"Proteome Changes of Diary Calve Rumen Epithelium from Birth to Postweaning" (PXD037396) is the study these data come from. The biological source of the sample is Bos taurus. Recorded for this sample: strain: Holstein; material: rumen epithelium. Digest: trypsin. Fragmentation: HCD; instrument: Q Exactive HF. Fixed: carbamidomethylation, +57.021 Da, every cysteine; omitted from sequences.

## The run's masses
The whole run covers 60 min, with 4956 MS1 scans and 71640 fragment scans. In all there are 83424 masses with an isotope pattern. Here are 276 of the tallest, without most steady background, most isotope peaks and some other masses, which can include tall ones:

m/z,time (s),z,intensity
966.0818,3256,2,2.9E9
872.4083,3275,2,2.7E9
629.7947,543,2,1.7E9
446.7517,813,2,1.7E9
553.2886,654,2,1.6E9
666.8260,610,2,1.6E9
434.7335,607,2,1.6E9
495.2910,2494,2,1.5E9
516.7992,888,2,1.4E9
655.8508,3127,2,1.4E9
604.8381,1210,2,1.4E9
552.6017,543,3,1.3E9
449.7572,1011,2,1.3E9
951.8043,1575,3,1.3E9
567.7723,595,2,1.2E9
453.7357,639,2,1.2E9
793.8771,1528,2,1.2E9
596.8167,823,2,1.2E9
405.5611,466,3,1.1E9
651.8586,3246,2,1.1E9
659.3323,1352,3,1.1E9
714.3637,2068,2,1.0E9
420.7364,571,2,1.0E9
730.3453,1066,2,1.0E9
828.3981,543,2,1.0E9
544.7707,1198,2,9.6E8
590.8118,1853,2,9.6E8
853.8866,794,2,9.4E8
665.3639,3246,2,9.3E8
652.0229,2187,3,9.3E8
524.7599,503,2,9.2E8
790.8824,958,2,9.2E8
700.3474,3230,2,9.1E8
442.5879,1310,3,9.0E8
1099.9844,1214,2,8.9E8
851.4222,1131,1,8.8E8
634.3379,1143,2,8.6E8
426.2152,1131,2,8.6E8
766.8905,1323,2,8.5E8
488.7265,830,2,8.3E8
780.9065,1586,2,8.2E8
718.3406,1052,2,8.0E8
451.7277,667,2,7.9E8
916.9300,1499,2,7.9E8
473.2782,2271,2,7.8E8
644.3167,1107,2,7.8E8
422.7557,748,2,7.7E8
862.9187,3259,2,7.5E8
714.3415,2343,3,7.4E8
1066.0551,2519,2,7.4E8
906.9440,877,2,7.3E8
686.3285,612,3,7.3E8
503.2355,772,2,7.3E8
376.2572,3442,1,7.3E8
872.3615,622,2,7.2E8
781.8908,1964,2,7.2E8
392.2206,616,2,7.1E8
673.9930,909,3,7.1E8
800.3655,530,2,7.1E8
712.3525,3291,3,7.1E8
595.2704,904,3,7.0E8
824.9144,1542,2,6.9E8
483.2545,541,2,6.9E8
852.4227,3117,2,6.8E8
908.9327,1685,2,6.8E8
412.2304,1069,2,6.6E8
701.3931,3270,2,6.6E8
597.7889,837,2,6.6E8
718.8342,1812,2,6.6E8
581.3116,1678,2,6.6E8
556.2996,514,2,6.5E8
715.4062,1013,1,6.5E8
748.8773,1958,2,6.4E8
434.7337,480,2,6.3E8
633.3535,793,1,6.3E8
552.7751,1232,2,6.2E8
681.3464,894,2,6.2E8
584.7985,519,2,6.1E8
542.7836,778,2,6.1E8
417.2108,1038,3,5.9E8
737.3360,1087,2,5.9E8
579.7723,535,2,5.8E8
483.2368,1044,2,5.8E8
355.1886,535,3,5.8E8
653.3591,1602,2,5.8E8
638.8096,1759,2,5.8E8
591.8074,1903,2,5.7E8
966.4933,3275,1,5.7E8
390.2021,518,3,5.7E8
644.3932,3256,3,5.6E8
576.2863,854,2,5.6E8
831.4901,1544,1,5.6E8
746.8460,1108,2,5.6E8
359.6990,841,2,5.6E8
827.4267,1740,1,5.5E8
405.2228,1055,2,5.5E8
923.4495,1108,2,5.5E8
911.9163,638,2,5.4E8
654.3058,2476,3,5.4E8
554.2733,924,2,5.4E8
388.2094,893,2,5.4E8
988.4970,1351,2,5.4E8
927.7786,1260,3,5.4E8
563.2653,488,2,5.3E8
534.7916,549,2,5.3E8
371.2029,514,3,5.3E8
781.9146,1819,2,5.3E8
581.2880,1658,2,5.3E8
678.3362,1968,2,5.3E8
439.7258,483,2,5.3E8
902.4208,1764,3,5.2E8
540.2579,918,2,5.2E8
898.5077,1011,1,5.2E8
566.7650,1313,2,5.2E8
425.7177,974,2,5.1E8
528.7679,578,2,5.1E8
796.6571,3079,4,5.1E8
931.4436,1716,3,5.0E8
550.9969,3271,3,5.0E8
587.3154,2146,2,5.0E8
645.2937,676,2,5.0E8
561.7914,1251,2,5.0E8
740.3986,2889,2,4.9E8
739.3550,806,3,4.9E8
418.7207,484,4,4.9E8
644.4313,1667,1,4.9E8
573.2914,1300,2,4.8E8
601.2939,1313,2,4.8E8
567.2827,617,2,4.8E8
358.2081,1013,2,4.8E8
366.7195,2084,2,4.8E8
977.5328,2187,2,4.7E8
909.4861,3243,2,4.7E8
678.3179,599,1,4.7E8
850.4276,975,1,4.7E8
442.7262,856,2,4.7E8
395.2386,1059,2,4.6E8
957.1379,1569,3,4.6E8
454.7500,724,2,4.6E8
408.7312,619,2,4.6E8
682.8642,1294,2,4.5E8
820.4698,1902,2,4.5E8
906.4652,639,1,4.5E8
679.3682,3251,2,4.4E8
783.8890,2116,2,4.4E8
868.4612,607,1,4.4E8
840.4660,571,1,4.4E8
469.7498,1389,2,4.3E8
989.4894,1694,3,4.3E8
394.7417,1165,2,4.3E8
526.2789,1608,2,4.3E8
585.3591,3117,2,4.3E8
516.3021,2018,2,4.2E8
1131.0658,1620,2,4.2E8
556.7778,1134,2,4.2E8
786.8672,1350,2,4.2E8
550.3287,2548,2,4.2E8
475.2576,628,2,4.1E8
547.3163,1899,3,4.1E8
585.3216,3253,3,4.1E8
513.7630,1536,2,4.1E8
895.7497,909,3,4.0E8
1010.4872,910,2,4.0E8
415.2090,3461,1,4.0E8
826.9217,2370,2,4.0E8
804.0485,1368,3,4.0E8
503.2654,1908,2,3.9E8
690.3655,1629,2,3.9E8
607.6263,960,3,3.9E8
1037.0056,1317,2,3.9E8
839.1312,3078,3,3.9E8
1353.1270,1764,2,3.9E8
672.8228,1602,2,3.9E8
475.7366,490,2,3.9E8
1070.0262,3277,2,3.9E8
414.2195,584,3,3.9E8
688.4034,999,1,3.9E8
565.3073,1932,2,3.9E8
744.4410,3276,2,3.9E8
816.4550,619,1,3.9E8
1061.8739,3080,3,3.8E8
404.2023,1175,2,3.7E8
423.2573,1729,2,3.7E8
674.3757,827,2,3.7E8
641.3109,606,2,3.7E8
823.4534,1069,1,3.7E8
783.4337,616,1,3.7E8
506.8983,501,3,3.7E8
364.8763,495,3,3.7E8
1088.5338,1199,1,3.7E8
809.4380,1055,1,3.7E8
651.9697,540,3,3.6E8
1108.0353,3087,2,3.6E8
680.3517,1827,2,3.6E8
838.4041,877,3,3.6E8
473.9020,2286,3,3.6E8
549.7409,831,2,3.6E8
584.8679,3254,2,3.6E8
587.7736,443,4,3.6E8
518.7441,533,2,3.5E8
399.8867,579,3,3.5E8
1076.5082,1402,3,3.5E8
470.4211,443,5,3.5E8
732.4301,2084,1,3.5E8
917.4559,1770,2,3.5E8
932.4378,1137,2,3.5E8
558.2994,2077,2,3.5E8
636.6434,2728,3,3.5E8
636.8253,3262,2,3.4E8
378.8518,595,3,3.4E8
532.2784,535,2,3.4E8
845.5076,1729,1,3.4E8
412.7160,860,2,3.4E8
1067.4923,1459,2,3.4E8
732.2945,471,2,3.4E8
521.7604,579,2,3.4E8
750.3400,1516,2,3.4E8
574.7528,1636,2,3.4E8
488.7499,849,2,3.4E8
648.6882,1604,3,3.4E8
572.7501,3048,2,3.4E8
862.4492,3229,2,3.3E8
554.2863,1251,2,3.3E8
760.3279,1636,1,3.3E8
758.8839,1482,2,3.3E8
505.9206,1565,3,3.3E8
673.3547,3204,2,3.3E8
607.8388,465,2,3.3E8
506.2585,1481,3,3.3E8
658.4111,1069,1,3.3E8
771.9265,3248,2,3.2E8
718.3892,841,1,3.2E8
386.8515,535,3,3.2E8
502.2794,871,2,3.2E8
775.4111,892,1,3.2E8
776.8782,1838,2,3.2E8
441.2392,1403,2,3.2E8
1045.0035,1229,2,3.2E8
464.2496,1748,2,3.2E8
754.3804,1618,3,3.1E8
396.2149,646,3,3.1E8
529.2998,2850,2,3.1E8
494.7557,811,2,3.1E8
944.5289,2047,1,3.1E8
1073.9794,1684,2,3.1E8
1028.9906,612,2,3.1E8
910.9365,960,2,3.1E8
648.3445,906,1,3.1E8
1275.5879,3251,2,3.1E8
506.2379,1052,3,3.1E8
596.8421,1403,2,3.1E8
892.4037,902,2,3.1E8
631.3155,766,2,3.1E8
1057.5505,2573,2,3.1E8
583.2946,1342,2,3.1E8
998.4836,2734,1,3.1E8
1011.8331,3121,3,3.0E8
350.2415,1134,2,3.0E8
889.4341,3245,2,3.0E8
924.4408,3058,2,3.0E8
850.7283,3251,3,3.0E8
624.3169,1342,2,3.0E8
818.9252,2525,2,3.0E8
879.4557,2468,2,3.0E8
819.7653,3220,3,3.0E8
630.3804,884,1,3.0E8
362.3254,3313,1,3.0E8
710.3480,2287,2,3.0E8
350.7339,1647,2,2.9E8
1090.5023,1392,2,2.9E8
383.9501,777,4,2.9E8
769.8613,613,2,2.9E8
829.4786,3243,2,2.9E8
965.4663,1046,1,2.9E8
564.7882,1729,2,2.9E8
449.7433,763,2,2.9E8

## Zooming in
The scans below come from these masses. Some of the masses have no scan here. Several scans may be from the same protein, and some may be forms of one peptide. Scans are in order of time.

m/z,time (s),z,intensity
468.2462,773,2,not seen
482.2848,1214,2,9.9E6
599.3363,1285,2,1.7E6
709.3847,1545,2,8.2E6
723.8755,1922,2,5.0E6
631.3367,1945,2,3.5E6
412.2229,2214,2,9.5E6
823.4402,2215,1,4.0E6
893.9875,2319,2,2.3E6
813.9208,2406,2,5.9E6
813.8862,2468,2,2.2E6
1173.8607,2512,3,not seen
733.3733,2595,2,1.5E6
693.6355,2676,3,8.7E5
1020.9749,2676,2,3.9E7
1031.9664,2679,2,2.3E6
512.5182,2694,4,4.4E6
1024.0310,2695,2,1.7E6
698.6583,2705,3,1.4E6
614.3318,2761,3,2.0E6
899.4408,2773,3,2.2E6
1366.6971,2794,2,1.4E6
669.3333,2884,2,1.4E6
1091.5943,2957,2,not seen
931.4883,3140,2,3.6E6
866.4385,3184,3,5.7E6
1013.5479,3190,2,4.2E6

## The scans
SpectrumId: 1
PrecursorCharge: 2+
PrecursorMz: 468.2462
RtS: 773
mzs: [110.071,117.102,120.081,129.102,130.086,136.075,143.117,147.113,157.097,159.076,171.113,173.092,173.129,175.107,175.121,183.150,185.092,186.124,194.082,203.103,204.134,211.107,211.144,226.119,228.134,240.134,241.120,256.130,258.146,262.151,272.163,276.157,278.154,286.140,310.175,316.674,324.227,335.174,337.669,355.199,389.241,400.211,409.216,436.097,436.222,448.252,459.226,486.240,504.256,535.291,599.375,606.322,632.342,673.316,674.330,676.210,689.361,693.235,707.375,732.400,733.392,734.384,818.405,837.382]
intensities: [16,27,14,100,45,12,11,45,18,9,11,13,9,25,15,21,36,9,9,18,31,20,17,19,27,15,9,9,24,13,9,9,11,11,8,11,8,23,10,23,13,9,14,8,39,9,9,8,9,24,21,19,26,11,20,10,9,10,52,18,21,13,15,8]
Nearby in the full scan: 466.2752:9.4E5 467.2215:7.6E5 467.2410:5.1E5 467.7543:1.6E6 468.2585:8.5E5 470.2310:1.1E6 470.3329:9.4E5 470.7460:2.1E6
Peak labels: 129.102 -> y1-H2O; 130.086 -> y1-NH3; 147.113 -> y1; 175.107 -> a2; 185.092 -> b2-H2O; 203.103 -> b2; 240.134 -> int. SAV-H2O; 256.130 -> int. PSA; 258.146 -> int. SAV; 276.157 -> a3; 278.154 -> y2; 286.140 -> b3-H2O; 316.674 -> y6(2+); 355.199 -> int. PSAV; 486.240 -> int. PSAVM; 535.291 -> y5; 632.342 -> y6; 733.392 -> y7
What it could be:
- TTTPSAVMK | near certain, 99%
Source protein: StAR-related lipid transfer protein 5 (STARD5, A1A4M6)

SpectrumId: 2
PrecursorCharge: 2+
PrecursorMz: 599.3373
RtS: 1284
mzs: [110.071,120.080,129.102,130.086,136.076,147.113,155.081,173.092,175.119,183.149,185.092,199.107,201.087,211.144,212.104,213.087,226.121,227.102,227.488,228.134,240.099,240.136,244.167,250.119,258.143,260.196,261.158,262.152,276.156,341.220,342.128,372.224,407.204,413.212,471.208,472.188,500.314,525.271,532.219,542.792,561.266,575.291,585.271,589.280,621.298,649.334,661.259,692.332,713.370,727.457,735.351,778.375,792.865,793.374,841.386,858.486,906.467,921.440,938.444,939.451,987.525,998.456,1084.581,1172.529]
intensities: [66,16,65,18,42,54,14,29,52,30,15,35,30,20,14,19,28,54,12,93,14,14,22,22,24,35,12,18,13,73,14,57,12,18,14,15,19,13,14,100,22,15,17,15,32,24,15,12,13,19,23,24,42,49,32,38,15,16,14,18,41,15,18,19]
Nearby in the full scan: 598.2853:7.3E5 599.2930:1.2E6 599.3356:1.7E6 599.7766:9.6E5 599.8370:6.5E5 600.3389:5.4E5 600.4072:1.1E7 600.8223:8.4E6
Peak labels: 129.102 -> y1-H2O; 130.086 -> y1-NH3; 147.113 -> y1; 183.149 -> a2; 211.144 -> b2; 258.143 -> y2-NH3; 372.224 -> y3; 472.188 -> int. PEMN; 500.314 -> y4; 542.792 -> y9(2+); 585.271 -> b5; 858.486 -> y7; 906.467 -> b8-NH3; 987.525 -> y8; 1084.581 -> y9
What it could be:
- LPEMNIKPQK | near certain, 99%
Source protein: AHNAK nucleoprotein (AHNAK, A0A3Q1NE82)

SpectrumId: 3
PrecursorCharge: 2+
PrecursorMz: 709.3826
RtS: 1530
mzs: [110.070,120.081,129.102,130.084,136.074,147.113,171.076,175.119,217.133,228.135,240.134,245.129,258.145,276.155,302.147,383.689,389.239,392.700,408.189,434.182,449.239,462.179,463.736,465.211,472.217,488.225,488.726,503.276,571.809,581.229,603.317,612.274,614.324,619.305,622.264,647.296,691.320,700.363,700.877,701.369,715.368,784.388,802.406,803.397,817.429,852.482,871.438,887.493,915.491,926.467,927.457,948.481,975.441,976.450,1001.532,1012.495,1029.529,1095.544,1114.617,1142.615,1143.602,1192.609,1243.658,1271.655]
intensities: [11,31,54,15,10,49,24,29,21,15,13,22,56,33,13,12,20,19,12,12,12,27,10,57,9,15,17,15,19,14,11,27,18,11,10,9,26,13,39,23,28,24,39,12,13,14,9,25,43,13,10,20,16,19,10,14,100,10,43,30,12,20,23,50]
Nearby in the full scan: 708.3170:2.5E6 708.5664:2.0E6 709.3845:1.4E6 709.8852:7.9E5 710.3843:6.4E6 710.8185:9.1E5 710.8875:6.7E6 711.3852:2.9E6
Peak labels: 129.102 -> y1-H2O; 130.084 -> y1-NH3; 147.113 -> y1; 228.135 -> int. LN; 258.145 -> y2-H2O; 276.155 -> y2; 389.239 -> y3; 392.700 -> b7-H2O(2+); 449.239 -> b8-H2O(2+); 503.276 -> y4; 571.809 -> b10(2+); 614.324 -> b5; 700.877 -> parent-NH3(2+); 715.368 -> b6; 784.388 -> b7-H2O; 802.406 -> b7; 887.493 -> a8; 915.491 -> b8; 1001.532 -> a9; 1012.495 -> b9-NH3; 1029.529 -> b9; 1114.617 -> a10; 1142.615 -> b10; 1243.658 -> y11-H2O; 1271.655 -> b11
What it could be:
- RNETLTSLNLEK | near certain, 99%
Source protein: Protein FAM162A (FAM162A, Q2NKR7)

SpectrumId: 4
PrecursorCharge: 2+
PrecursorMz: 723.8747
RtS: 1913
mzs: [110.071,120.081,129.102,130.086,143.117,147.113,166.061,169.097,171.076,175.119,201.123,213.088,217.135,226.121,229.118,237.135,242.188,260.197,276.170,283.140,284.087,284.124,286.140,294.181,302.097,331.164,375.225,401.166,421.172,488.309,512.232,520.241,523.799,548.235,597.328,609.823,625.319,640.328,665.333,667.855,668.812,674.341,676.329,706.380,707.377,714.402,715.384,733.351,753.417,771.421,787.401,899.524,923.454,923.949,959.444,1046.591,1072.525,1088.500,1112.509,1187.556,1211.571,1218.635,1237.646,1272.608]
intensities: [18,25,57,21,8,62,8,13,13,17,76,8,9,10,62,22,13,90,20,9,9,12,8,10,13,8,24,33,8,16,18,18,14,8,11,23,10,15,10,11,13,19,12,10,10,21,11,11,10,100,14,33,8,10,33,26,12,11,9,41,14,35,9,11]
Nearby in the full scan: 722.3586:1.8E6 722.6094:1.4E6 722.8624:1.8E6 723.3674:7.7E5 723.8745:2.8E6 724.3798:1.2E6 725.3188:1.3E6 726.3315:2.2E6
Peak labels: 120.081 -> F immonium; 129.102 -> y1-H2O; 130.086 -> y1-NH3; 147.113 -> y1; 201.123 -> a2; 229.118 -> b2; 242.188 -> y2-H2O; 260.197 -> y2; 276.170 -> int. FK; 284.087 -> int. EGD-H2O; 284.124 -> int. GPE; 286.140 -> b3; 302.097 -> int. EGD; 375.225 -> y3; 401.166 -> b4; 488.309 -> y4; 520.241 -> a5; 523.799 -> y9(2+); 548.235 -> b5; 609.823 -> y11(2+); 665.333 -> y12-H2O(2+); 674.341 -> y12(2+); 676.329 -> b6; 714.402 -> y6; 733.351 -> b7; 753.417 -> y7-H2O; 771.421 -> y7; 899.524 -> y8; 959.444 -> b9; 1046.591 -> y9; 1072.525 -> b10; 1187.556 -> b11; 1218.635 -> y11
What it could be:
- VEGDFKGPEIDLK | near certain, 99%
Source protein: AHNAK nucleoprotein (AHNAK, A0A3Q1NE82)

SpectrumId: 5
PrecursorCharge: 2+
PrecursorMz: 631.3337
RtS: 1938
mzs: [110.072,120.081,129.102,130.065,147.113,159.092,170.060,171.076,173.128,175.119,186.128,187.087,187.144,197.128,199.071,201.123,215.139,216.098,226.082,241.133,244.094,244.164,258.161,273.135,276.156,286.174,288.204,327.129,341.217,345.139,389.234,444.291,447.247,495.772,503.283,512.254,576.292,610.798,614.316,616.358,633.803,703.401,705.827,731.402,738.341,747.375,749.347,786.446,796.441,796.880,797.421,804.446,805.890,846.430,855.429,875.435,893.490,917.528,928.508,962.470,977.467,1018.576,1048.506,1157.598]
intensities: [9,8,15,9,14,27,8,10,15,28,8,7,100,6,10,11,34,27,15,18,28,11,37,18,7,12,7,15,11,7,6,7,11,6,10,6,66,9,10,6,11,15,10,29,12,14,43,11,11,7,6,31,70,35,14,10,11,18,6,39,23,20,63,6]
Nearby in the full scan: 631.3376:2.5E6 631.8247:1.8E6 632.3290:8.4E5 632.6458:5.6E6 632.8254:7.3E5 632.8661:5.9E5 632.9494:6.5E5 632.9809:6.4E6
Relative to scan 3, this peptide measures about 156.10 Da lighter. Shared peaks include scan 3's y1, y2, y3 and y4.
Peak labels: 129.102 -> y1-H2O; 147.113 -> y1; 216.098 -> a2; 226.082 -> b2-H2O; 244.094 -> b2; 276.156 -> y2; 327.129 -> b3-H2O; 341.217 -> int. LNL; 345.139 -> b3; 389.234 -> y3; 503.283 -> y4; 616.358 -> y5; 703.401 -> y6; 786.446 -> y7-H2O; 804.446 -> y7; 855.429 -> b8-H2O; 917.528 -> y8; 1018.576 -> y9
What it could be:
- NETLTSLNLEK | near certain, 99%
Source protein: Protein FAM162A (FAM162A, Q2NKR7)

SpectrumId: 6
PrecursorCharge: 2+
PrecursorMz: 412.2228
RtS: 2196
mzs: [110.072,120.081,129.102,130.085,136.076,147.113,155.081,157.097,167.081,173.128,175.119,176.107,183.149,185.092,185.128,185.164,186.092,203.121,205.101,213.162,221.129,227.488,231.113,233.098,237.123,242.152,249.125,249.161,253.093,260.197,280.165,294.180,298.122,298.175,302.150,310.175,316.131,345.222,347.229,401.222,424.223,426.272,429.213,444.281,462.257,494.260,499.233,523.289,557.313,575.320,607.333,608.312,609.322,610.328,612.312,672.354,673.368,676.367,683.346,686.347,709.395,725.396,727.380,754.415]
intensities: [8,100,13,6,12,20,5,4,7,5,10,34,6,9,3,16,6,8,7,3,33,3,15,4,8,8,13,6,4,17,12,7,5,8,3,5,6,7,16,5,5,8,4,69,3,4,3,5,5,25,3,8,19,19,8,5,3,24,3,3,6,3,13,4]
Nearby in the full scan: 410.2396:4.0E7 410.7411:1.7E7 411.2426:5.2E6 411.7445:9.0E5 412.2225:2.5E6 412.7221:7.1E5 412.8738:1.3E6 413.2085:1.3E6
Peak labels: 120.081 -> F immonium; 129.102 -> y1-H2O; 130.085 -> y1-NH3; 147.113 -> y1; 157.097 -> int. PS-CO; 167.081 -> int. PS-H2O; 185.092 -> int. PS; 221.129 -> a2; 231.113 -> b2-H2O; 249.125 -> b2; 260.197 -> y2; 280.165 -> int. PSL-H2O; 298.122 -> int. MPS-H2O; 298.175 -> int. PSL; 316.131 -> int. MPS; 347.229 -> y3; 426.272 -> y4-H2O; 429.213 -> int. MPSL; 444.281 -> y4; 557.313 -> y5-H2O; 575.320 -> y5; 676.367 -> y6
What it could be:
- FTMPSLK | near certain, 99%
Source protein: AHNAK nucleoprotein (AHNAK, A0A3Q1NE82)

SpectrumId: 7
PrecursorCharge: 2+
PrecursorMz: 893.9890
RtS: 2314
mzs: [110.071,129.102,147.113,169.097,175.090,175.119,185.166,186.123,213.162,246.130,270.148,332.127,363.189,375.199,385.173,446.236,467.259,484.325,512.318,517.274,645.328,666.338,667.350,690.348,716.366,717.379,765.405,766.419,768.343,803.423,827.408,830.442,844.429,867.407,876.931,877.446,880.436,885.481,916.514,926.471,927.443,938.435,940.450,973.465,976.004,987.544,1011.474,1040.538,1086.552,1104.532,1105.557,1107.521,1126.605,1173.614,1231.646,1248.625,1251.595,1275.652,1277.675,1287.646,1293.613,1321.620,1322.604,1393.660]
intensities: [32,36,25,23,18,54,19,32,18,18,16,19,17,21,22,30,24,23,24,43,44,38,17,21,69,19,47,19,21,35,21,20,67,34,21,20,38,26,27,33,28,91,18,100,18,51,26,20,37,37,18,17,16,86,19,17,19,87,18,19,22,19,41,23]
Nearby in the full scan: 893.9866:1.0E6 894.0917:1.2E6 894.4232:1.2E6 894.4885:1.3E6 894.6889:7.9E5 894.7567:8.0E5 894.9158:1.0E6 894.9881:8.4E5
Peak labels: 129.102 -> y1-H2O; 147.113 -> y1; 169.097 -> b2-NH3; 186.123 -> b2; 363.189 -> y3; 484.325 -> a5; 512.318 -> b5; 880.436 -> y8; 885.481 -> parent-NH3(2+); 1275.652 -> y13
What it could be:
- KGVNLPGAAVDLPAVSEK with a sodium ion in place of a proton (+21.982 Da) (unlocalised) | toss-up, 40%
- anything else | toss-up, 60%
Source protein: Pyruvate kinase (PKM2, Q3ZC87), if the peptide is right

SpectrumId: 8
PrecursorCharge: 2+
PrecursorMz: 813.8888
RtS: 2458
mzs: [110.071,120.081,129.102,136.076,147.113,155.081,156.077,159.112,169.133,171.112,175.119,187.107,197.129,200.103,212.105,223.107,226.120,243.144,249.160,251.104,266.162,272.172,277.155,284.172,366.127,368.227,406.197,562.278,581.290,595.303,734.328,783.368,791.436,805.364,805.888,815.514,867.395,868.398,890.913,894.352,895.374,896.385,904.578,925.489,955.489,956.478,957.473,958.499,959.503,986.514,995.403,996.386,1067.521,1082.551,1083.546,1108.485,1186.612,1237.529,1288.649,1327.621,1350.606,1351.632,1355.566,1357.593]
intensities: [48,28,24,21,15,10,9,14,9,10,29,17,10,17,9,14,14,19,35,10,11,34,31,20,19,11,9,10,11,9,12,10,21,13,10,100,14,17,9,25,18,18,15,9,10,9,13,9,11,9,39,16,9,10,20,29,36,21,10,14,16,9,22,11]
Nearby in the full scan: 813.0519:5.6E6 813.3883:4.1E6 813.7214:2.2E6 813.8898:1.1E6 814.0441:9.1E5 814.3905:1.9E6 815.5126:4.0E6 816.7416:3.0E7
Peak labels: 136.076 -> Y immonium; 175.119 -> y1; 249.160 -> a2; 277.155 -> b2; 406.197 -> int. YLE; 562.278 -> y4; 734.328 -> y6; 805.364 -> parent-NH3(2+); 894.352 -> y7; 995.403 -> y8; 1108.485 -> y9; 1237.529 -> y10; 1350.606 -> y11
What it could be:
- LYLELTCGDQVCR | near certain, 99%
Source protein: RBP2 protein (RBP2, A7MBG1)

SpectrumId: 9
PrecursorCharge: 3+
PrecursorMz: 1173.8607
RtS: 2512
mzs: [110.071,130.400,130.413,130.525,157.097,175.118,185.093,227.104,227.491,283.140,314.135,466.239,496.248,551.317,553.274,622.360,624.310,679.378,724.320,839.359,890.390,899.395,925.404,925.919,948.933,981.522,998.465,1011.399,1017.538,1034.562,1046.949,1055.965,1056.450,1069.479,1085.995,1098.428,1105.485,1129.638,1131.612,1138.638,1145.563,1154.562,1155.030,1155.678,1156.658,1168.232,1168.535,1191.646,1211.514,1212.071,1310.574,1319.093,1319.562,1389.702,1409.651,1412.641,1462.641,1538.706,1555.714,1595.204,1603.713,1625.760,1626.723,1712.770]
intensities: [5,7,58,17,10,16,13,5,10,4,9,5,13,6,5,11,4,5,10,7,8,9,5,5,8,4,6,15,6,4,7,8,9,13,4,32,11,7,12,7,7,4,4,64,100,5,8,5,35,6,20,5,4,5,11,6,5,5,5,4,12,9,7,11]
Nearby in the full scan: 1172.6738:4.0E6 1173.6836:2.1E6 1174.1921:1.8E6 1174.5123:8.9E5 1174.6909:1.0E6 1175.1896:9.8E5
Peak labels: 110.071 -> H immonium; 157.097 -> a2; 175.118 -> y1; 185.093 -> b2; 283.140 -> int. PGQ; 314.135 -> b3; 466.239 -> y3; 724.320 -> y5; 839.359 -> y6; 925.404 -> y16(2+); 1011.399 -> y8; 1046.949 -> b19-H2O(2+); 1055.965 -> b19(2+); 1069.479 -> y28(3+); 1085.995 -> y19(2+); 1098.428 -> y9; 1105.485 -> b20(2+); 1155.030 -> b21(2+); 1211.514 -> y10; 1310.574 -> y11; 1319.093 -> y23(2+); 1409.651 -> y12; 1462.641 -> y25(2+); 1538.706 -> y13; 1595.204 -> y28-NH3(2+); 1603.713 -> y28(2+); 1625.760 -> y14; 1712.770 -> y15
What it could be:
- SPEPGQTWTHEVFSSHSSEVVLSGDDEEYQR | near certain, 99%
Source protein: AHNAK nucleoprotein (AHNAK, A0A3Q1NE82)

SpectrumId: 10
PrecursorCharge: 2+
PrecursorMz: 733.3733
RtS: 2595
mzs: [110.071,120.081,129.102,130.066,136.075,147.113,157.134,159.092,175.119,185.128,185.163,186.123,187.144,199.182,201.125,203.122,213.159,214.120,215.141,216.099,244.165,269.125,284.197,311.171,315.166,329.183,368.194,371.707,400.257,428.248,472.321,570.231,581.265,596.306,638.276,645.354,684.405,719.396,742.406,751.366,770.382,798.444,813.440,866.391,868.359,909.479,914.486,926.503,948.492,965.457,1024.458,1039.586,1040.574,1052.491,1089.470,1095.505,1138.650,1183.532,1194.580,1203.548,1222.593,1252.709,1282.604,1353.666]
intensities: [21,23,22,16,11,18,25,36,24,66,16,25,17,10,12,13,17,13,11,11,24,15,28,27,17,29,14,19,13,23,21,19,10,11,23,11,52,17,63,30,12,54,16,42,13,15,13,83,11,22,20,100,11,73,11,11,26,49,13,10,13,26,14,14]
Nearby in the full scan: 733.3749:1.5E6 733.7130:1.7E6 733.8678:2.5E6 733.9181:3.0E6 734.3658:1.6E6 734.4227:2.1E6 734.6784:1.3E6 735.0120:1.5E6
Peak labels: none
What it could be: none found

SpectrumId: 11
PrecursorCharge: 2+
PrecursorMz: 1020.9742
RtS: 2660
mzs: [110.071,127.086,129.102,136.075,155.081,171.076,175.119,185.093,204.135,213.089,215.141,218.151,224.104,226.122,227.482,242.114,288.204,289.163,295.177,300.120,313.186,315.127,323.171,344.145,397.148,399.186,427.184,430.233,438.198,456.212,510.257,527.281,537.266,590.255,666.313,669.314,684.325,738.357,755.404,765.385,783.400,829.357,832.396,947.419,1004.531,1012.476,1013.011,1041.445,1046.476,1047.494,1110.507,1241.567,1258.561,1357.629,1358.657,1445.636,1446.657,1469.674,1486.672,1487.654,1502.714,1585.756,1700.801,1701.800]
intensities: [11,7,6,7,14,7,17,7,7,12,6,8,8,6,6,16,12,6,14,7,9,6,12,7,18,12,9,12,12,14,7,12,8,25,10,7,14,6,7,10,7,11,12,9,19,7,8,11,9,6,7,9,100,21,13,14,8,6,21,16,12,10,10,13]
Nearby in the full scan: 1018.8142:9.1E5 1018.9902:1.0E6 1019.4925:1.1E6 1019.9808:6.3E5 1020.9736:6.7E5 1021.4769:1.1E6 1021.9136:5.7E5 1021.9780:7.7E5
Peak labels: 127.086 -> a2; 129.102 -> y1-H2O; 155.081 -> b2; 185.093 -> int. PS; 213.089 -> int. PD; 218.151 -> y2; 224.104 -> b3-H2O; 242.114 -> b3; 323.171 -> b4-H2O; 344.145 -> int. DVE; 399.186 -> int. PSVD; 427.184 -> int. PDVD; 430.233 -> y4; 438.198 -> b5-H2O; 456.212 -> b5; 537.266 -> b6-H2O; 590.255 -> y5; 666.313 -> b7-H2O; 669.314 -> int. PDVDLE; 684.325 -> b7; 765.385 -> b8-H2O; 783.400 -> b8; 832.396 -> y7; 947.419 -> y8; 1012.476 -> parent-NH3(2+); 1046.476 -> y9; 1241.567 -> y11-NH3; 1258.561 -> y11; 1357.629 -> y12; 1469.674 -> y13-NH3; 1486.672 -> y13; 1585.756 -> y14; 1700.801 -> y15; 1701.800 -> y15 iso1
What it could be:
- GPSVDVEVPDVDLECPDAK | near certain, 99%
Source protein: AHNAK nucleoprotein (AHNAK, A0A3Q1NE82)

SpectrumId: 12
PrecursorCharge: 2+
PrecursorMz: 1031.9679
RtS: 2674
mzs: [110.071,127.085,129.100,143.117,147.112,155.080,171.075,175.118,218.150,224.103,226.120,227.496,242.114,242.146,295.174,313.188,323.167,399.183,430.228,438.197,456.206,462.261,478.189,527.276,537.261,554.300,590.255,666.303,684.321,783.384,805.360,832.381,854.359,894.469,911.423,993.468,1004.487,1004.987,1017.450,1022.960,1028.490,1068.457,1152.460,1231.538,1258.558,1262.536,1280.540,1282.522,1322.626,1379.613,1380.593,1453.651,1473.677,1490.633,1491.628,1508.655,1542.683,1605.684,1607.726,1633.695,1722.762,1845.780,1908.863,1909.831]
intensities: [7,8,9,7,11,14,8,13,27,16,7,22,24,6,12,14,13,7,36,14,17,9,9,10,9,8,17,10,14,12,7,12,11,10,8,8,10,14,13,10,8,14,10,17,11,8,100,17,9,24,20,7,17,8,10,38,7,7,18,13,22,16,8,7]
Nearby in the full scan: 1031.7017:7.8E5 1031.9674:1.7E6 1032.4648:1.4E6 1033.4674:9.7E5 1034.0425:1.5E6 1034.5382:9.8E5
Relative to scan 11, this peptide measures about 21.99 Da heavier. The peaks in common include scan 11's b3, b5, b7, b8, y2, y4, y5 and y7. Moved by the same mass: that scan's y11 to 1280.540, y12 to 1379.613, y13 to 1508.655, y14 to 1607.726, y15 to 1722.762.
Peak labels: 127.085 -> a2; 129.100 -> y1-H2O; 147.112 -> y1; 155.080 -> b2; 218.150 -> y2; 224.103 -> b3-H2O; 242.114 -> b3; 323.167 -> b4-H2O; 430.228 -> y4; 438.197 -> b5-H2O; 456.206 -> b5; 537.261 -> b6-H2O; 590.255 -> y5; 666.303 -> b7-H2O; 684.321 -> b7; 783.384 -> b8; 832.381 -> y7; 911.423 -> y16(2+); 1017.450 -> b10; 1022.960 -> parent-H2O(2+); 1028.490 -> y9-H2O; 1231.538 -> b12; 1262.536 -> y11-H2O; 1280.540 -> y11; 1379.613 -> y12; 1473.677 -> b14; 1490.633 -> y13-H2O; 1491.628 -> y13-NH3; 1508.655 -> y13; 1607.726 -> y14; 1633.695 -> b15; 1722.762 -> y15; 1845.780 -> b17; 1908.863 -> y17
What it could be:
- GPSVDVEVPDVDLECPDAK with a sodium ion in place of a proton (+21.982 Da); the site is not settled | very likely, 90%
Source protein: AHNAK nucleoprotein (AHNAK, A0A3Q1NE82)

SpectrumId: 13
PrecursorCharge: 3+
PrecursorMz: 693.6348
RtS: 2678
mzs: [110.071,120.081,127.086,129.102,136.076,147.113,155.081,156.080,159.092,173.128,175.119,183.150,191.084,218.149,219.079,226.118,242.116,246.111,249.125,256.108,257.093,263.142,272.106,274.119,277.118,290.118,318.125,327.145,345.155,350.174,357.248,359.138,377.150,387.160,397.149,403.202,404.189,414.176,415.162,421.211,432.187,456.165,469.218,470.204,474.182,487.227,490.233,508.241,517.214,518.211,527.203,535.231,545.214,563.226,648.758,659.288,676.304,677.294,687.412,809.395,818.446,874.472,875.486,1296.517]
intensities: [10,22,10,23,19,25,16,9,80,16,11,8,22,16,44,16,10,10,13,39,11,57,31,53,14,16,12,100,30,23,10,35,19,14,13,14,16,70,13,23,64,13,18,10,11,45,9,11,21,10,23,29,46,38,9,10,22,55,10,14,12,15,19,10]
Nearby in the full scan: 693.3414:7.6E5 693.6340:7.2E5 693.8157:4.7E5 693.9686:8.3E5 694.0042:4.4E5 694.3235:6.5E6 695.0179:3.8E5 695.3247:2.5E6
Peak labels: 127.086 -> a2; 129.102 -> y1-H2O; 147.113 -> y1; 155.081 -> b2; 218.149 -> y2; 242.116 -> b3; 648.758 -> y11(2+); 1296.517 -> y11
What it could be:
- GPSVDVEVPDVDLECPDAK, carrying a calcium ion in place of two protons (+37.947 Da) at an undetermined site | long shot, 25%
- anything else | likely, 75%
Source protein: AHNAK nucleoprotein (AHNAK, A0A3Q1NE82), if the peptide is right

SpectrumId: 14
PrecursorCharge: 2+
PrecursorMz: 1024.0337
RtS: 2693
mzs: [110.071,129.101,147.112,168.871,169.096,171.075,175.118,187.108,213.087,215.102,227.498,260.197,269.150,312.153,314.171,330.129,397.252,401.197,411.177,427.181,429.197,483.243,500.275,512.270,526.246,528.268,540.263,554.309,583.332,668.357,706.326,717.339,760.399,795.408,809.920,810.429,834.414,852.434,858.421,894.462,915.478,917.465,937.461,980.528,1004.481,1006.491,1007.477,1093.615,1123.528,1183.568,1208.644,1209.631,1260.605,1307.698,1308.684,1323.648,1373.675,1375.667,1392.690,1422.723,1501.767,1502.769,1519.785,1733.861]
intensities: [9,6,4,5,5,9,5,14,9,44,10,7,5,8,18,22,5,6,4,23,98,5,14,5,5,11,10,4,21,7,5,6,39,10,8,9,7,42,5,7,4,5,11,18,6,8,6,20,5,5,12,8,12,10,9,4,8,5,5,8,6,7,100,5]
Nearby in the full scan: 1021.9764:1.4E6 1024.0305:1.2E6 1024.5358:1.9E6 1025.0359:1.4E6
Peak labels: 110.071 -> H immonium; 129.101 -> y1-H2O; 147.112 -> y1; 187.108 -> a2; 213.087 -> int. PD; 215.102 -> b2; 260.197 -> y2; 312.153 -> int. DVP; 314.171 -> b3; 330.129 -> int. DVD; 397.252 -> y3; 427.181 -> int. DVPD; 429.197 -> b4; 528.268 -> b5; 540.263 -> int. PDVDI; 583.332 -> y4; 668.357 -> int. PDVDIK; 760.399 -> y13(2+); 795.408 -> y6; 809.920 -> y14(2+); 834.414 -> y7-H2O; 852.434 -> y7; 980.528 -> y8; 1093.615 -> y9; 1208.644 -> y10; 1307.698 -> y11; 1422.723 -> y12; 1501.767 -> y13-H2O; 1502.769 -> y13-NH3; 1519.785 -> y13; 1733.861 -> y15
What it could be:
- VDVDVPDVDIKGPDWHLK | near certain, 99%
Source protein: AHNAK nucleoprotein (AHNAK, A0A3Q1NE82)

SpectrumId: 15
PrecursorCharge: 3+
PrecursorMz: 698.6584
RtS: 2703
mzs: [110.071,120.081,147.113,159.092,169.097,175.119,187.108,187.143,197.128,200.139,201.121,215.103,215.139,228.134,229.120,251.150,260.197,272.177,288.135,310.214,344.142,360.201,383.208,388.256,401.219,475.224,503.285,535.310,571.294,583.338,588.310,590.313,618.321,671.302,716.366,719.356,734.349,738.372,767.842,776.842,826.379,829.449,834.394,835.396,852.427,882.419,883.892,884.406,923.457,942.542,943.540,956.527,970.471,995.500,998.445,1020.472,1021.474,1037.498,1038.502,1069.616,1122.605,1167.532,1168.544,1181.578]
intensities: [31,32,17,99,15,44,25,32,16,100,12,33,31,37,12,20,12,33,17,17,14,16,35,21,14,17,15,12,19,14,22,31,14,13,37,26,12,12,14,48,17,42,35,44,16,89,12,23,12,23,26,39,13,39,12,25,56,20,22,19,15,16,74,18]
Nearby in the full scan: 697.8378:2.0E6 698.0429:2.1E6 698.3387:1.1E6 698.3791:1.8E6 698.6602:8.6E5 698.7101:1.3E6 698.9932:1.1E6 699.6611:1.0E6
Peak labels: 110.071 -> H immonium; 147.113 -> y1; 159.092 -> W immonium; 187.108 -> a2; 215.103 -> b2; 260.197 -> y2; 344.142 -> int. DID; 583.338 -> y4; 767.842 -> y13-H2O(2+); 776.842 -> y13(2+); 826.379 -> y14(2+); 852.427 -> y7; 883.892 -> y15(2+)
What it could be:
- VDIDVPDVDVHGPDWHLK with a calcium ion in place of two protons (+37.947 Da) (unlocalised) | toss-up, 40%
- anything else | toss-up, 60%
Source protein: AHNAK nucleoprotein (AHNAK, A0A3Q1NE82), if the peptide is right

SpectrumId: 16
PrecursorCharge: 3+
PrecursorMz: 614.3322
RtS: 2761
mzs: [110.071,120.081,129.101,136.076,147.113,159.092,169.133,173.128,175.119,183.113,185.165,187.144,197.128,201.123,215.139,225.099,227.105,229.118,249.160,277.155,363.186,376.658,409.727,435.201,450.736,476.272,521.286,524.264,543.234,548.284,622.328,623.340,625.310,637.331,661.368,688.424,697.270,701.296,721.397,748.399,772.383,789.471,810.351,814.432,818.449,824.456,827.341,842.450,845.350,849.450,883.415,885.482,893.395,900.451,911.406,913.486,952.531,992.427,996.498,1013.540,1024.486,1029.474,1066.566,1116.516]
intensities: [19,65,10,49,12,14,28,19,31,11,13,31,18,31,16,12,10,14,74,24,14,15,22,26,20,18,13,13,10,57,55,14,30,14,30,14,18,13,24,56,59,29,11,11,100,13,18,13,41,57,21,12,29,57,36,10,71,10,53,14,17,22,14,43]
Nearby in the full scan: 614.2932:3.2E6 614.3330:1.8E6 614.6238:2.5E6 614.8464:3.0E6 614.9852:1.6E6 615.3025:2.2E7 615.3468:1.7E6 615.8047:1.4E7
Peak labels: 129.101 -> y1-H2O; 147.113 -> y1; 450.736 -> y8(2+); 824.456 -> b8-H2O; 842.450 -> b8; 900.451 -> y8
What it could be:
- LKGEIDVSVPELEGDLK | toss-up, 60%
- anything else | toss-up, 40%
Source protein: AHNAK nucleoprotein (AHNAK, A0A3Q1NE82), if the peptide is right

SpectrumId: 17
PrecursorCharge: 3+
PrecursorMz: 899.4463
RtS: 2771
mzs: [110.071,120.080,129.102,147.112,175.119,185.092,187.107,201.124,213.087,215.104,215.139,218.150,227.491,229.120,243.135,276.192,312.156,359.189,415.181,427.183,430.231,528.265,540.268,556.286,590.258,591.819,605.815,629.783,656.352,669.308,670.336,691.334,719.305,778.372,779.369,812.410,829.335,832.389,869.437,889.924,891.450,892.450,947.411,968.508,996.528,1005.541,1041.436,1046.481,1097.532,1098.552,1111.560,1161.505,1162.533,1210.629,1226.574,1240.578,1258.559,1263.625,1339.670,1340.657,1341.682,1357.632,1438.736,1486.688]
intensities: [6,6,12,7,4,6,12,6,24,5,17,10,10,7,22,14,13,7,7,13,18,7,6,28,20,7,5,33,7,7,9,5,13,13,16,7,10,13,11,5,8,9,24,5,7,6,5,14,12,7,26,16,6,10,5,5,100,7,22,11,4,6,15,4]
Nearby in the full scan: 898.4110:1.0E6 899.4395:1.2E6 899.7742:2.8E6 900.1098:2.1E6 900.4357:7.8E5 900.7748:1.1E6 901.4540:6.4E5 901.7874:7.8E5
Compared with scan 11, the neutral mass is about 655.38 Da heavier. Recurring here: scan 11's y4, y5, y7, y8, y9, y11, y12 and y13.
Peak labels: 129.102 -> y1-H2O; 147.112 -> y1; 185.092 -> int. PS; 187.107 -> int. SV; 201.124 -> y2-NH3; 213.087 -> int. PD; 215.104 -> int. VD; 215.139 -> a2; 218.150 -> y2; 243.135 -> b2; 312.156 -> int. VPD; 415.181 -> b4; 427.183 -> int. PDVD; 430.231 -> y4; 528.265 -> b5; 540.268 -> int. PDVDL; 556.286 -> b11(2+); 590.258 -> y5; 605.815 -> b12(2+); 629.783 -> y11(2+); 656.352 -> b6; 669.308 -> int. PDVDLE; 670.336 -> b13(2+); 719.305 -> y6; 832.389 -> y7; 947.411 -> y8; 996.528 -> b10; 1046.481 -> y9; 1111.560 -> b11; 1161.505 -> y10; 1210.629 -> b12; 1258.559 -> y11; 1339.670 -> b13; 1357.632 -> y12; 1438.736 -> b14; 1486.688 -> y13
What it could be:
- LEGDLKGPSVDVEVPDVDLECPDAK | very likely, 90%
Source protein: AHNAK nucleoprotein (AHNAK, A0A3Q1NE82)

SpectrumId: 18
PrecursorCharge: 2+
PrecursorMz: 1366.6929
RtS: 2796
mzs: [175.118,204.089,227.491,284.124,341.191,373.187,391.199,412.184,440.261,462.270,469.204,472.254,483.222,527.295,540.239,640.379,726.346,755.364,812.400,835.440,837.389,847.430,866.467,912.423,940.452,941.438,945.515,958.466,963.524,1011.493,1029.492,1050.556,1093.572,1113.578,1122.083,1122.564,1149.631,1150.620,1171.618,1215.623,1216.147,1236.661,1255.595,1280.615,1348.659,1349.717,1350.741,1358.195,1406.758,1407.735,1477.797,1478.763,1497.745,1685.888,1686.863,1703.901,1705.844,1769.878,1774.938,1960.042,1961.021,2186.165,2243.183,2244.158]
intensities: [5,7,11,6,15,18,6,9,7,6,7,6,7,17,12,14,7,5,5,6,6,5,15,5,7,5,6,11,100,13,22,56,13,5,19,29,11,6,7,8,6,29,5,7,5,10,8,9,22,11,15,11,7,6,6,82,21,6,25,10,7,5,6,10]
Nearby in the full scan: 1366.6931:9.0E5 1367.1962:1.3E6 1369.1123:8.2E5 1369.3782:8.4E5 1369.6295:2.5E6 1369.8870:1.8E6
Peak labels: 284.124 -> int. GPE; 341.191 -> y3; 373.187 -> b4-H2O; 391.199 -> b4; 412.184 -> int. PEGQ; 440.261 -> y4; 472.254 -> b5-H2O; 483.222 -> int. PEGQA; 527.295 -> y5; 640.379 -> y6; 755.364 -> b8-H2O; 812.400 -> b9-H2O; 866.467 -> y8; 940.452 -> b10-H2O; 941.438 -> b10-NH3; 945.515 -> y9-H2O; 958.466 -> b10; 963.524 -> y9; 1011.493 -> b11-H2O; 1029.492 -> b11; 1050.556 -> y10; 1093.572 -> y22(2+); 1113.578 -> y23-NH3(2+); 1122.083 -> y23(2+); 1149.631 -> y11; 1171.618 -> y24(2+); 1236.661 -> y12; 1255.595 -> b13; 1349.717 -> y13; 1358.195 -> parent-NH3(2+); 1406.758 -> y14; 1477.797 -> y15; 1685.888 -> y17-H2O; 1686.863 -> y17-NH3; 1703.901 -> y17; 1769.878 -> b19; 1774.938 -> y18; 1960.042 -> y20
What it could be:
- FGVSVGPEGQAPEAGLSVSPPELSVGHK | near certain, 99%
Source protein: AHNAK nucleoprotein (AHNAK, A0A3Q1NE82)

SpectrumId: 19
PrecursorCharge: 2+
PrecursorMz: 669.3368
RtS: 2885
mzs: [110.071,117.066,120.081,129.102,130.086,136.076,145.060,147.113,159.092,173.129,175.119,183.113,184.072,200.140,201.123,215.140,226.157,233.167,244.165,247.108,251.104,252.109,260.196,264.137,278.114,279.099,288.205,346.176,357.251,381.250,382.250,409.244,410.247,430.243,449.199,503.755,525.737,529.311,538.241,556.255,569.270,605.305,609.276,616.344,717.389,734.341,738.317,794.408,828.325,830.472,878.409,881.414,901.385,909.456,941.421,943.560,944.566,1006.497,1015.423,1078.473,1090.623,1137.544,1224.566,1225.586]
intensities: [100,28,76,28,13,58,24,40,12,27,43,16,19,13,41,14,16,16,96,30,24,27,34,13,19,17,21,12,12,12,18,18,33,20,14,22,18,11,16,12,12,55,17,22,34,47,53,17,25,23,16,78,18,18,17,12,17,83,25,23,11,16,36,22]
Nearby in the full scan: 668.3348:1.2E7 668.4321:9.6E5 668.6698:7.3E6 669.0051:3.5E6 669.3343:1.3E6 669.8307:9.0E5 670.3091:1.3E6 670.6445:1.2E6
Peak labels: 110.071 -> H immonium; 120.081 -> F immonium; 129.102 -> y1-H2O; 130.086 -> y1-NH3; 147.113 -> y1; 173.129 -> a2; 183.113 -> b2-H2O; 201.123 -> b2; 260.196 -> y2; 503.755 -> y8(2+); 569.270 -> y9(2+); 794.408 -> y6; 828.325 -> b7; 909.456 -> y7; 941.421 -> b8; 1006.497 -> y8; 1078.473 -> b9; 1137.544 -> y9; 1224.566 -> y10
What it could be:
- ISMPDFDLHLK with a sodium ion in place of a proton (+21.982 Da) (unlocalised) | very likely, 90%
Source protein: AHNAK nucleoprotein (AHNAK, A0A3Q1NE82)

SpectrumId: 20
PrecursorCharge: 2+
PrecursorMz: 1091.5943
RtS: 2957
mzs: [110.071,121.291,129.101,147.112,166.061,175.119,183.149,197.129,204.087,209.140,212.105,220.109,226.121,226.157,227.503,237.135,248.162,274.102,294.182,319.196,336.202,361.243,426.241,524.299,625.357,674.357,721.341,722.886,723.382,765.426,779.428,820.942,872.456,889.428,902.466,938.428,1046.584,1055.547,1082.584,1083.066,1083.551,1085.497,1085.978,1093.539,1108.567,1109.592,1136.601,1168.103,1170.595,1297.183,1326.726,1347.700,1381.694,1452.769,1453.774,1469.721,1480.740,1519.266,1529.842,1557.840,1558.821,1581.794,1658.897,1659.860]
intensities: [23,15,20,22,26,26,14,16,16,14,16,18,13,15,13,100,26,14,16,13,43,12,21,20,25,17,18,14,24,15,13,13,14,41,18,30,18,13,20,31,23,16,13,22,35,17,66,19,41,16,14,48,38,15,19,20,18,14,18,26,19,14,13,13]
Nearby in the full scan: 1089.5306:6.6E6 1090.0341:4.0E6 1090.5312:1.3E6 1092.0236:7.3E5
Peak labels: 129.101 -> y1-H2O; 147.112 -> y1; 248.162 -> y2; 361.243 -> y3; 426.241 -> b4; 524.299 -> y4; 625.357 -> y5; 674.357 -> b13(2+); 722.886 -> b14(2+); 723.382 -> b14(2+) iso1; 779.428 -> b15(2+); 820.942 -> b16-H2O(2+); 902.466 -> b17-H2O(2+); 1046.584 -> y9; 1082.584 -> parent-H2O(2+); 1083.066 -> parent-NH3(2+); 1136.601 -> b11; 1347.700 -> b13; 1529.842 -> a15; 1557.840 -> b15; 1658.897 -> b16
What it could be:
- RTPAPSPQTSLPNPITYLTK | very likely, 90%
Source protein: NADH dehydrogenase [ubiquinone] 1 beta subcomplex subunit 10 (NDUFB10, Q02373)

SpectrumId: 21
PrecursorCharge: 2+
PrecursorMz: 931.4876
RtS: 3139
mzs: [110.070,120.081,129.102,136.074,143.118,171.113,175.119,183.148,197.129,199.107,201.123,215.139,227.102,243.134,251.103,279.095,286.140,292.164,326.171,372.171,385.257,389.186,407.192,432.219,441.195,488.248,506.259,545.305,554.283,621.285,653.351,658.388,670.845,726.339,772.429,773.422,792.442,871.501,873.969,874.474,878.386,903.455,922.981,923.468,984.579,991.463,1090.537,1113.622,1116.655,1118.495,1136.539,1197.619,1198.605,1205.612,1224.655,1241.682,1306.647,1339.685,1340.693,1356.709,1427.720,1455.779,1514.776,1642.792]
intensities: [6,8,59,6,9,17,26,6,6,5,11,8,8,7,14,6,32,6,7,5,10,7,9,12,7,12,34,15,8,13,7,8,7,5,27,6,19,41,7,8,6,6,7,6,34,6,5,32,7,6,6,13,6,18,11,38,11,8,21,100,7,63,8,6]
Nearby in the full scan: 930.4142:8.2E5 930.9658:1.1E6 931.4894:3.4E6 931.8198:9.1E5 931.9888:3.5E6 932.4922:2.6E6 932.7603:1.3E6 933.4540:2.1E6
Peak labels: 136.074 -> Y immonium; 175.119 -> y1; 215.139 -> int. EI-CO; 243.134 -> int. EI; 251.103 -> a2; 279.095 -> b2; 292.164 -> int. YK; 389.186 -> b3-H2O; 407.192 -> b3; 432.219 -> y3; 488.248 -> b4-H2O; 506.259 -> b4; 545.305 -> y4; 621.285 -> b5; 658.388 -> y5; 772.429 -> y6; 792.442 -> y13(2+); 871.501 -> y7; 873.969 -> y14(2+); 874.474 -> y14(2+) iso1; 878.386 -> b7; 922.981 -> parent-NH3(2+); 984.579 -> y8; 991.463 -> b8; 1090.537 -> b9; 1113.622 -> y9; 1224.655 -> y10-NH3; 1241.682 -> y10; 1339.685 -> y11-NH3; 1356.709 -> y11; 1455.779 -> y12
What it could be:
- DYKVDQEIVNIIQER | near certain, 99%
Source protein: NADH dehydrogenase [ubiquinone] 1 beta subcomplex subunit 10 (NDUFB10, Q02373)

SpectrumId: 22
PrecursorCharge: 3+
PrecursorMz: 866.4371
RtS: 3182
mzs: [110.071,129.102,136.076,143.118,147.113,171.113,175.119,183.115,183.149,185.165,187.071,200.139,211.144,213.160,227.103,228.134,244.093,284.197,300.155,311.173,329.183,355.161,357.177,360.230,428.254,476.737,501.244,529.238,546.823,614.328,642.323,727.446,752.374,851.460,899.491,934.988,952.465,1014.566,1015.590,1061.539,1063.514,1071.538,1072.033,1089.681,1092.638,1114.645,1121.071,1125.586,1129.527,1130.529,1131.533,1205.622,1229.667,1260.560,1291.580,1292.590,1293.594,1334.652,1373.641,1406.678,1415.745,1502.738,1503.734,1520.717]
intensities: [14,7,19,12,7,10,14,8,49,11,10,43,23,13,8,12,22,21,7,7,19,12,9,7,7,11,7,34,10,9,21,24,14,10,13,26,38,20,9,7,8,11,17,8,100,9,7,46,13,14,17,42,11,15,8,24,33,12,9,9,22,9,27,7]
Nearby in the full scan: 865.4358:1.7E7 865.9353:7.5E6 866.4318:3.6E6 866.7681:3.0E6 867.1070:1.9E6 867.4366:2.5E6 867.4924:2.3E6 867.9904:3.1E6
Peak labels: 175.119 -> y1; 187.071 -> b2; 244.093 -> b3; 329.183 -> a4; 357.177 -> b4; 727.446 -> y7; 934.988 -> y16(2+); 1071.538 -> y19(2+); 1072.033 -> y19(2+) iso1; 1114.645 -> y10; 1121.071 -> y20(2+); 1229.667 -> y11; 1415.745 -> y12
What it could be:
- GEGIVN(+0.98)GTPEQVWDCVKPLAGTLR | very likely, 90%
Source protein: StAR-related lipid transfer protein 5 (STARD5, A1A4M6)

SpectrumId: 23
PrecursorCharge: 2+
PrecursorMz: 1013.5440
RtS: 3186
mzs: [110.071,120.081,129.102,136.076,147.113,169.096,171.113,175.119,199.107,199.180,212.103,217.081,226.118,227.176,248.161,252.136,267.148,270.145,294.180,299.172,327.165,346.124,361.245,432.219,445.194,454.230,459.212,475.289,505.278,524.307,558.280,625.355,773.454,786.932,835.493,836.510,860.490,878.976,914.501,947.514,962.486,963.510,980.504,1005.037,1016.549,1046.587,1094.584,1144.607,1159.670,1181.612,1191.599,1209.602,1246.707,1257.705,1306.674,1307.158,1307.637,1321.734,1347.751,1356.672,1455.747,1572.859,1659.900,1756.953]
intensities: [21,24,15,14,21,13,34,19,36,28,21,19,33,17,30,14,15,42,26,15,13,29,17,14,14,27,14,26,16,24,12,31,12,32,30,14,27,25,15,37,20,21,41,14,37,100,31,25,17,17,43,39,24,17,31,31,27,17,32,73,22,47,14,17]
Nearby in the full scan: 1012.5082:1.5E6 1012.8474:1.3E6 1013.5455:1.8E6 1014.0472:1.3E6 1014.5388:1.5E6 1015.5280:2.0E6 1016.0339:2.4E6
Against scan 20, the neutral mass is about 156.10 Da lighter. The peaks in common include scan 20's y1, y2, y3, y4, y5 and y9. Moved by the same mass: scan 20's b4 to 270.145 (b3 here), b11 to 980.504 (b10 here), b13 to 1191.599 (b12 here).
Peak labels: 129.102 -> y1-H2O; 136.076 -> Y immonium; 147.113 -> y1; 169.096 -> int. PA; 171.113 -> a2; 199.107 -> b2; 212.103 -> int. PN; 226.118 -> int. PQ; 248.161 -> y2; 252.136 -> b3-H2O; 270.145 -> b3; 327.165 -> int. PQT; 361.245 -> y3; 454.230 -> b5; 524.307 -> y4; 625.355 -> y5; 786.932 -> y14(2+); 835.493 -> y7; 878.976 -> y16(2+); 914.501 -> y17(2+); 962.486 -> b10-H2O; 980.504 -> b10; 1005.037 -> parent-NH3(2+); 1046.587 -> y9; 1159.670 -> y10; 1191.599 -> b12; 1246.707 -> y11; 1347.751 -> y12; 1572.859 -> y14; 1659.900 -> y15; 1756.953 -> y16
What it could be:
- TPAPSPQTSLPNPITYLTK | near certain, 99%
Source protein: NADH dehydrogenase [ubiquinone] 1 beta subcomplex subunit 10 (NDUFB10, Q02373)

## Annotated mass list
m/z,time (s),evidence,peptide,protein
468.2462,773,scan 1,TTTPSAVMK,STARD5
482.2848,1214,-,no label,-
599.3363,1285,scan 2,LPEMNIKPQK,AHNAK
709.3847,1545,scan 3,RNETLTSLNLEK,FAM162A
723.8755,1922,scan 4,VEGDFKGPEIDLK,AHNAK
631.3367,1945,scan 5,NETLTSLNLEK,FAM162A
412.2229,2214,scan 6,FTMPSLK,AHNAK
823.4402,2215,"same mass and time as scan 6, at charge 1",FTMPSLK,AHNAK
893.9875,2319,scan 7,KGVNLPGAAVDLPAVSEK with a sodium ion in place of a proton (+21.982 Da); the site is not settled (only a guess),"PKM2, if the peptide is right"
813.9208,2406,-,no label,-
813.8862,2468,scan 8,LYLELTCGDQVCR,RBP2
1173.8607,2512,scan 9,SPEPGQTWTHEVFSSHSSEVVLSGDDEEYQR,AHNAK
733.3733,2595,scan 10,no label,-
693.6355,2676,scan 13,"GPSVDVEVPDVDLECPDAK plus a calcium ion in place of two protons (+37.947 Da), site not determined (only a guess)","AHNAK, if the peptide is right"
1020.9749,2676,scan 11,GPSVDVEVPDVDLECPDAK,AHNAK
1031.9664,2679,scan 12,GPSVDVEVPDVDLECPDAK with a sodium ion in place of a proton (+21.982 Da) (unlocalised),AHNAK
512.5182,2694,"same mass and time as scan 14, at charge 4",VDVDVPDVDIKGPDWHLK,AHNAK
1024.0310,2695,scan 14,VDVDVPDVDIKGPDWHLK,AHNAK
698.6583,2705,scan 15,VDIDVPDVDVHGPDWHLK + a calcium ion in place of two protons (+37.947 Da) (site open) (only a guess),"AHNAK, if the peptide is right"
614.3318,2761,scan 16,LKGEIDVSVPELEGDLK (uncertain),"AHNAK, if the peptide is right"
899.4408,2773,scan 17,LEGDLKGPSVDVEVPDVDLECPDAK,AHNAK
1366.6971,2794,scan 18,FGVSVGPEGQAPEAGLSVSPPELSVGHK,AHNAK
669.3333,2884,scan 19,"ISMPDFDLHLK plus a sodium ion in place of a proton (+21.982 Da), site not determined",AHNAK
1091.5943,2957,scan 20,RTPAPSPQTSLPNPITYLTK,NDUFB10
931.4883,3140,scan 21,DYKVDQEIVNIIQER,NDUFB10
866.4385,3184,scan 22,GEGIVN(+0.98)GTPEQVWDCVKPLAGTLR,STARD5
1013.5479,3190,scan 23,TPAPSPQTSLPNPITYLTK,NDUFB10

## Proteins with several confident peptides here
- Scans 1 and 22: 2 peptides of StAR-related lipid transfer protein 5 (STARD5, A1A4M6). These scans cover residues 53-76 and 101-109 of its 213 residues.
- Scans 2, 4, 6, 9, 11, 12, 14, 17, 18 and 19: 9 peptides of AHNAK nucleoprotein (AHNAK, A0A3Q1NE82). These scans cover residues 94-124, 312-339, 1008-1014, 1699-1708, 1952-1969, 2077-2095, 2138-2162, 2503-2513 and 2656-2668 of its 5640 residues. Scans 13, 15 and 16 may belong here too.
- Scans 3 and 5: 2 peptides of Protein FAM162A (FAM162A, Q2NKR7). These scans cover residues 130-141 of its 156 residues.
- Scans 20, 21 and 23: 3 peptides of NADH dehydrogenase [ubiquinone] 1 beta subcomplex subunit 10 (NDUFB10, Q02373). These scans cover residues 16-35 and 95-109 of its 176 residues.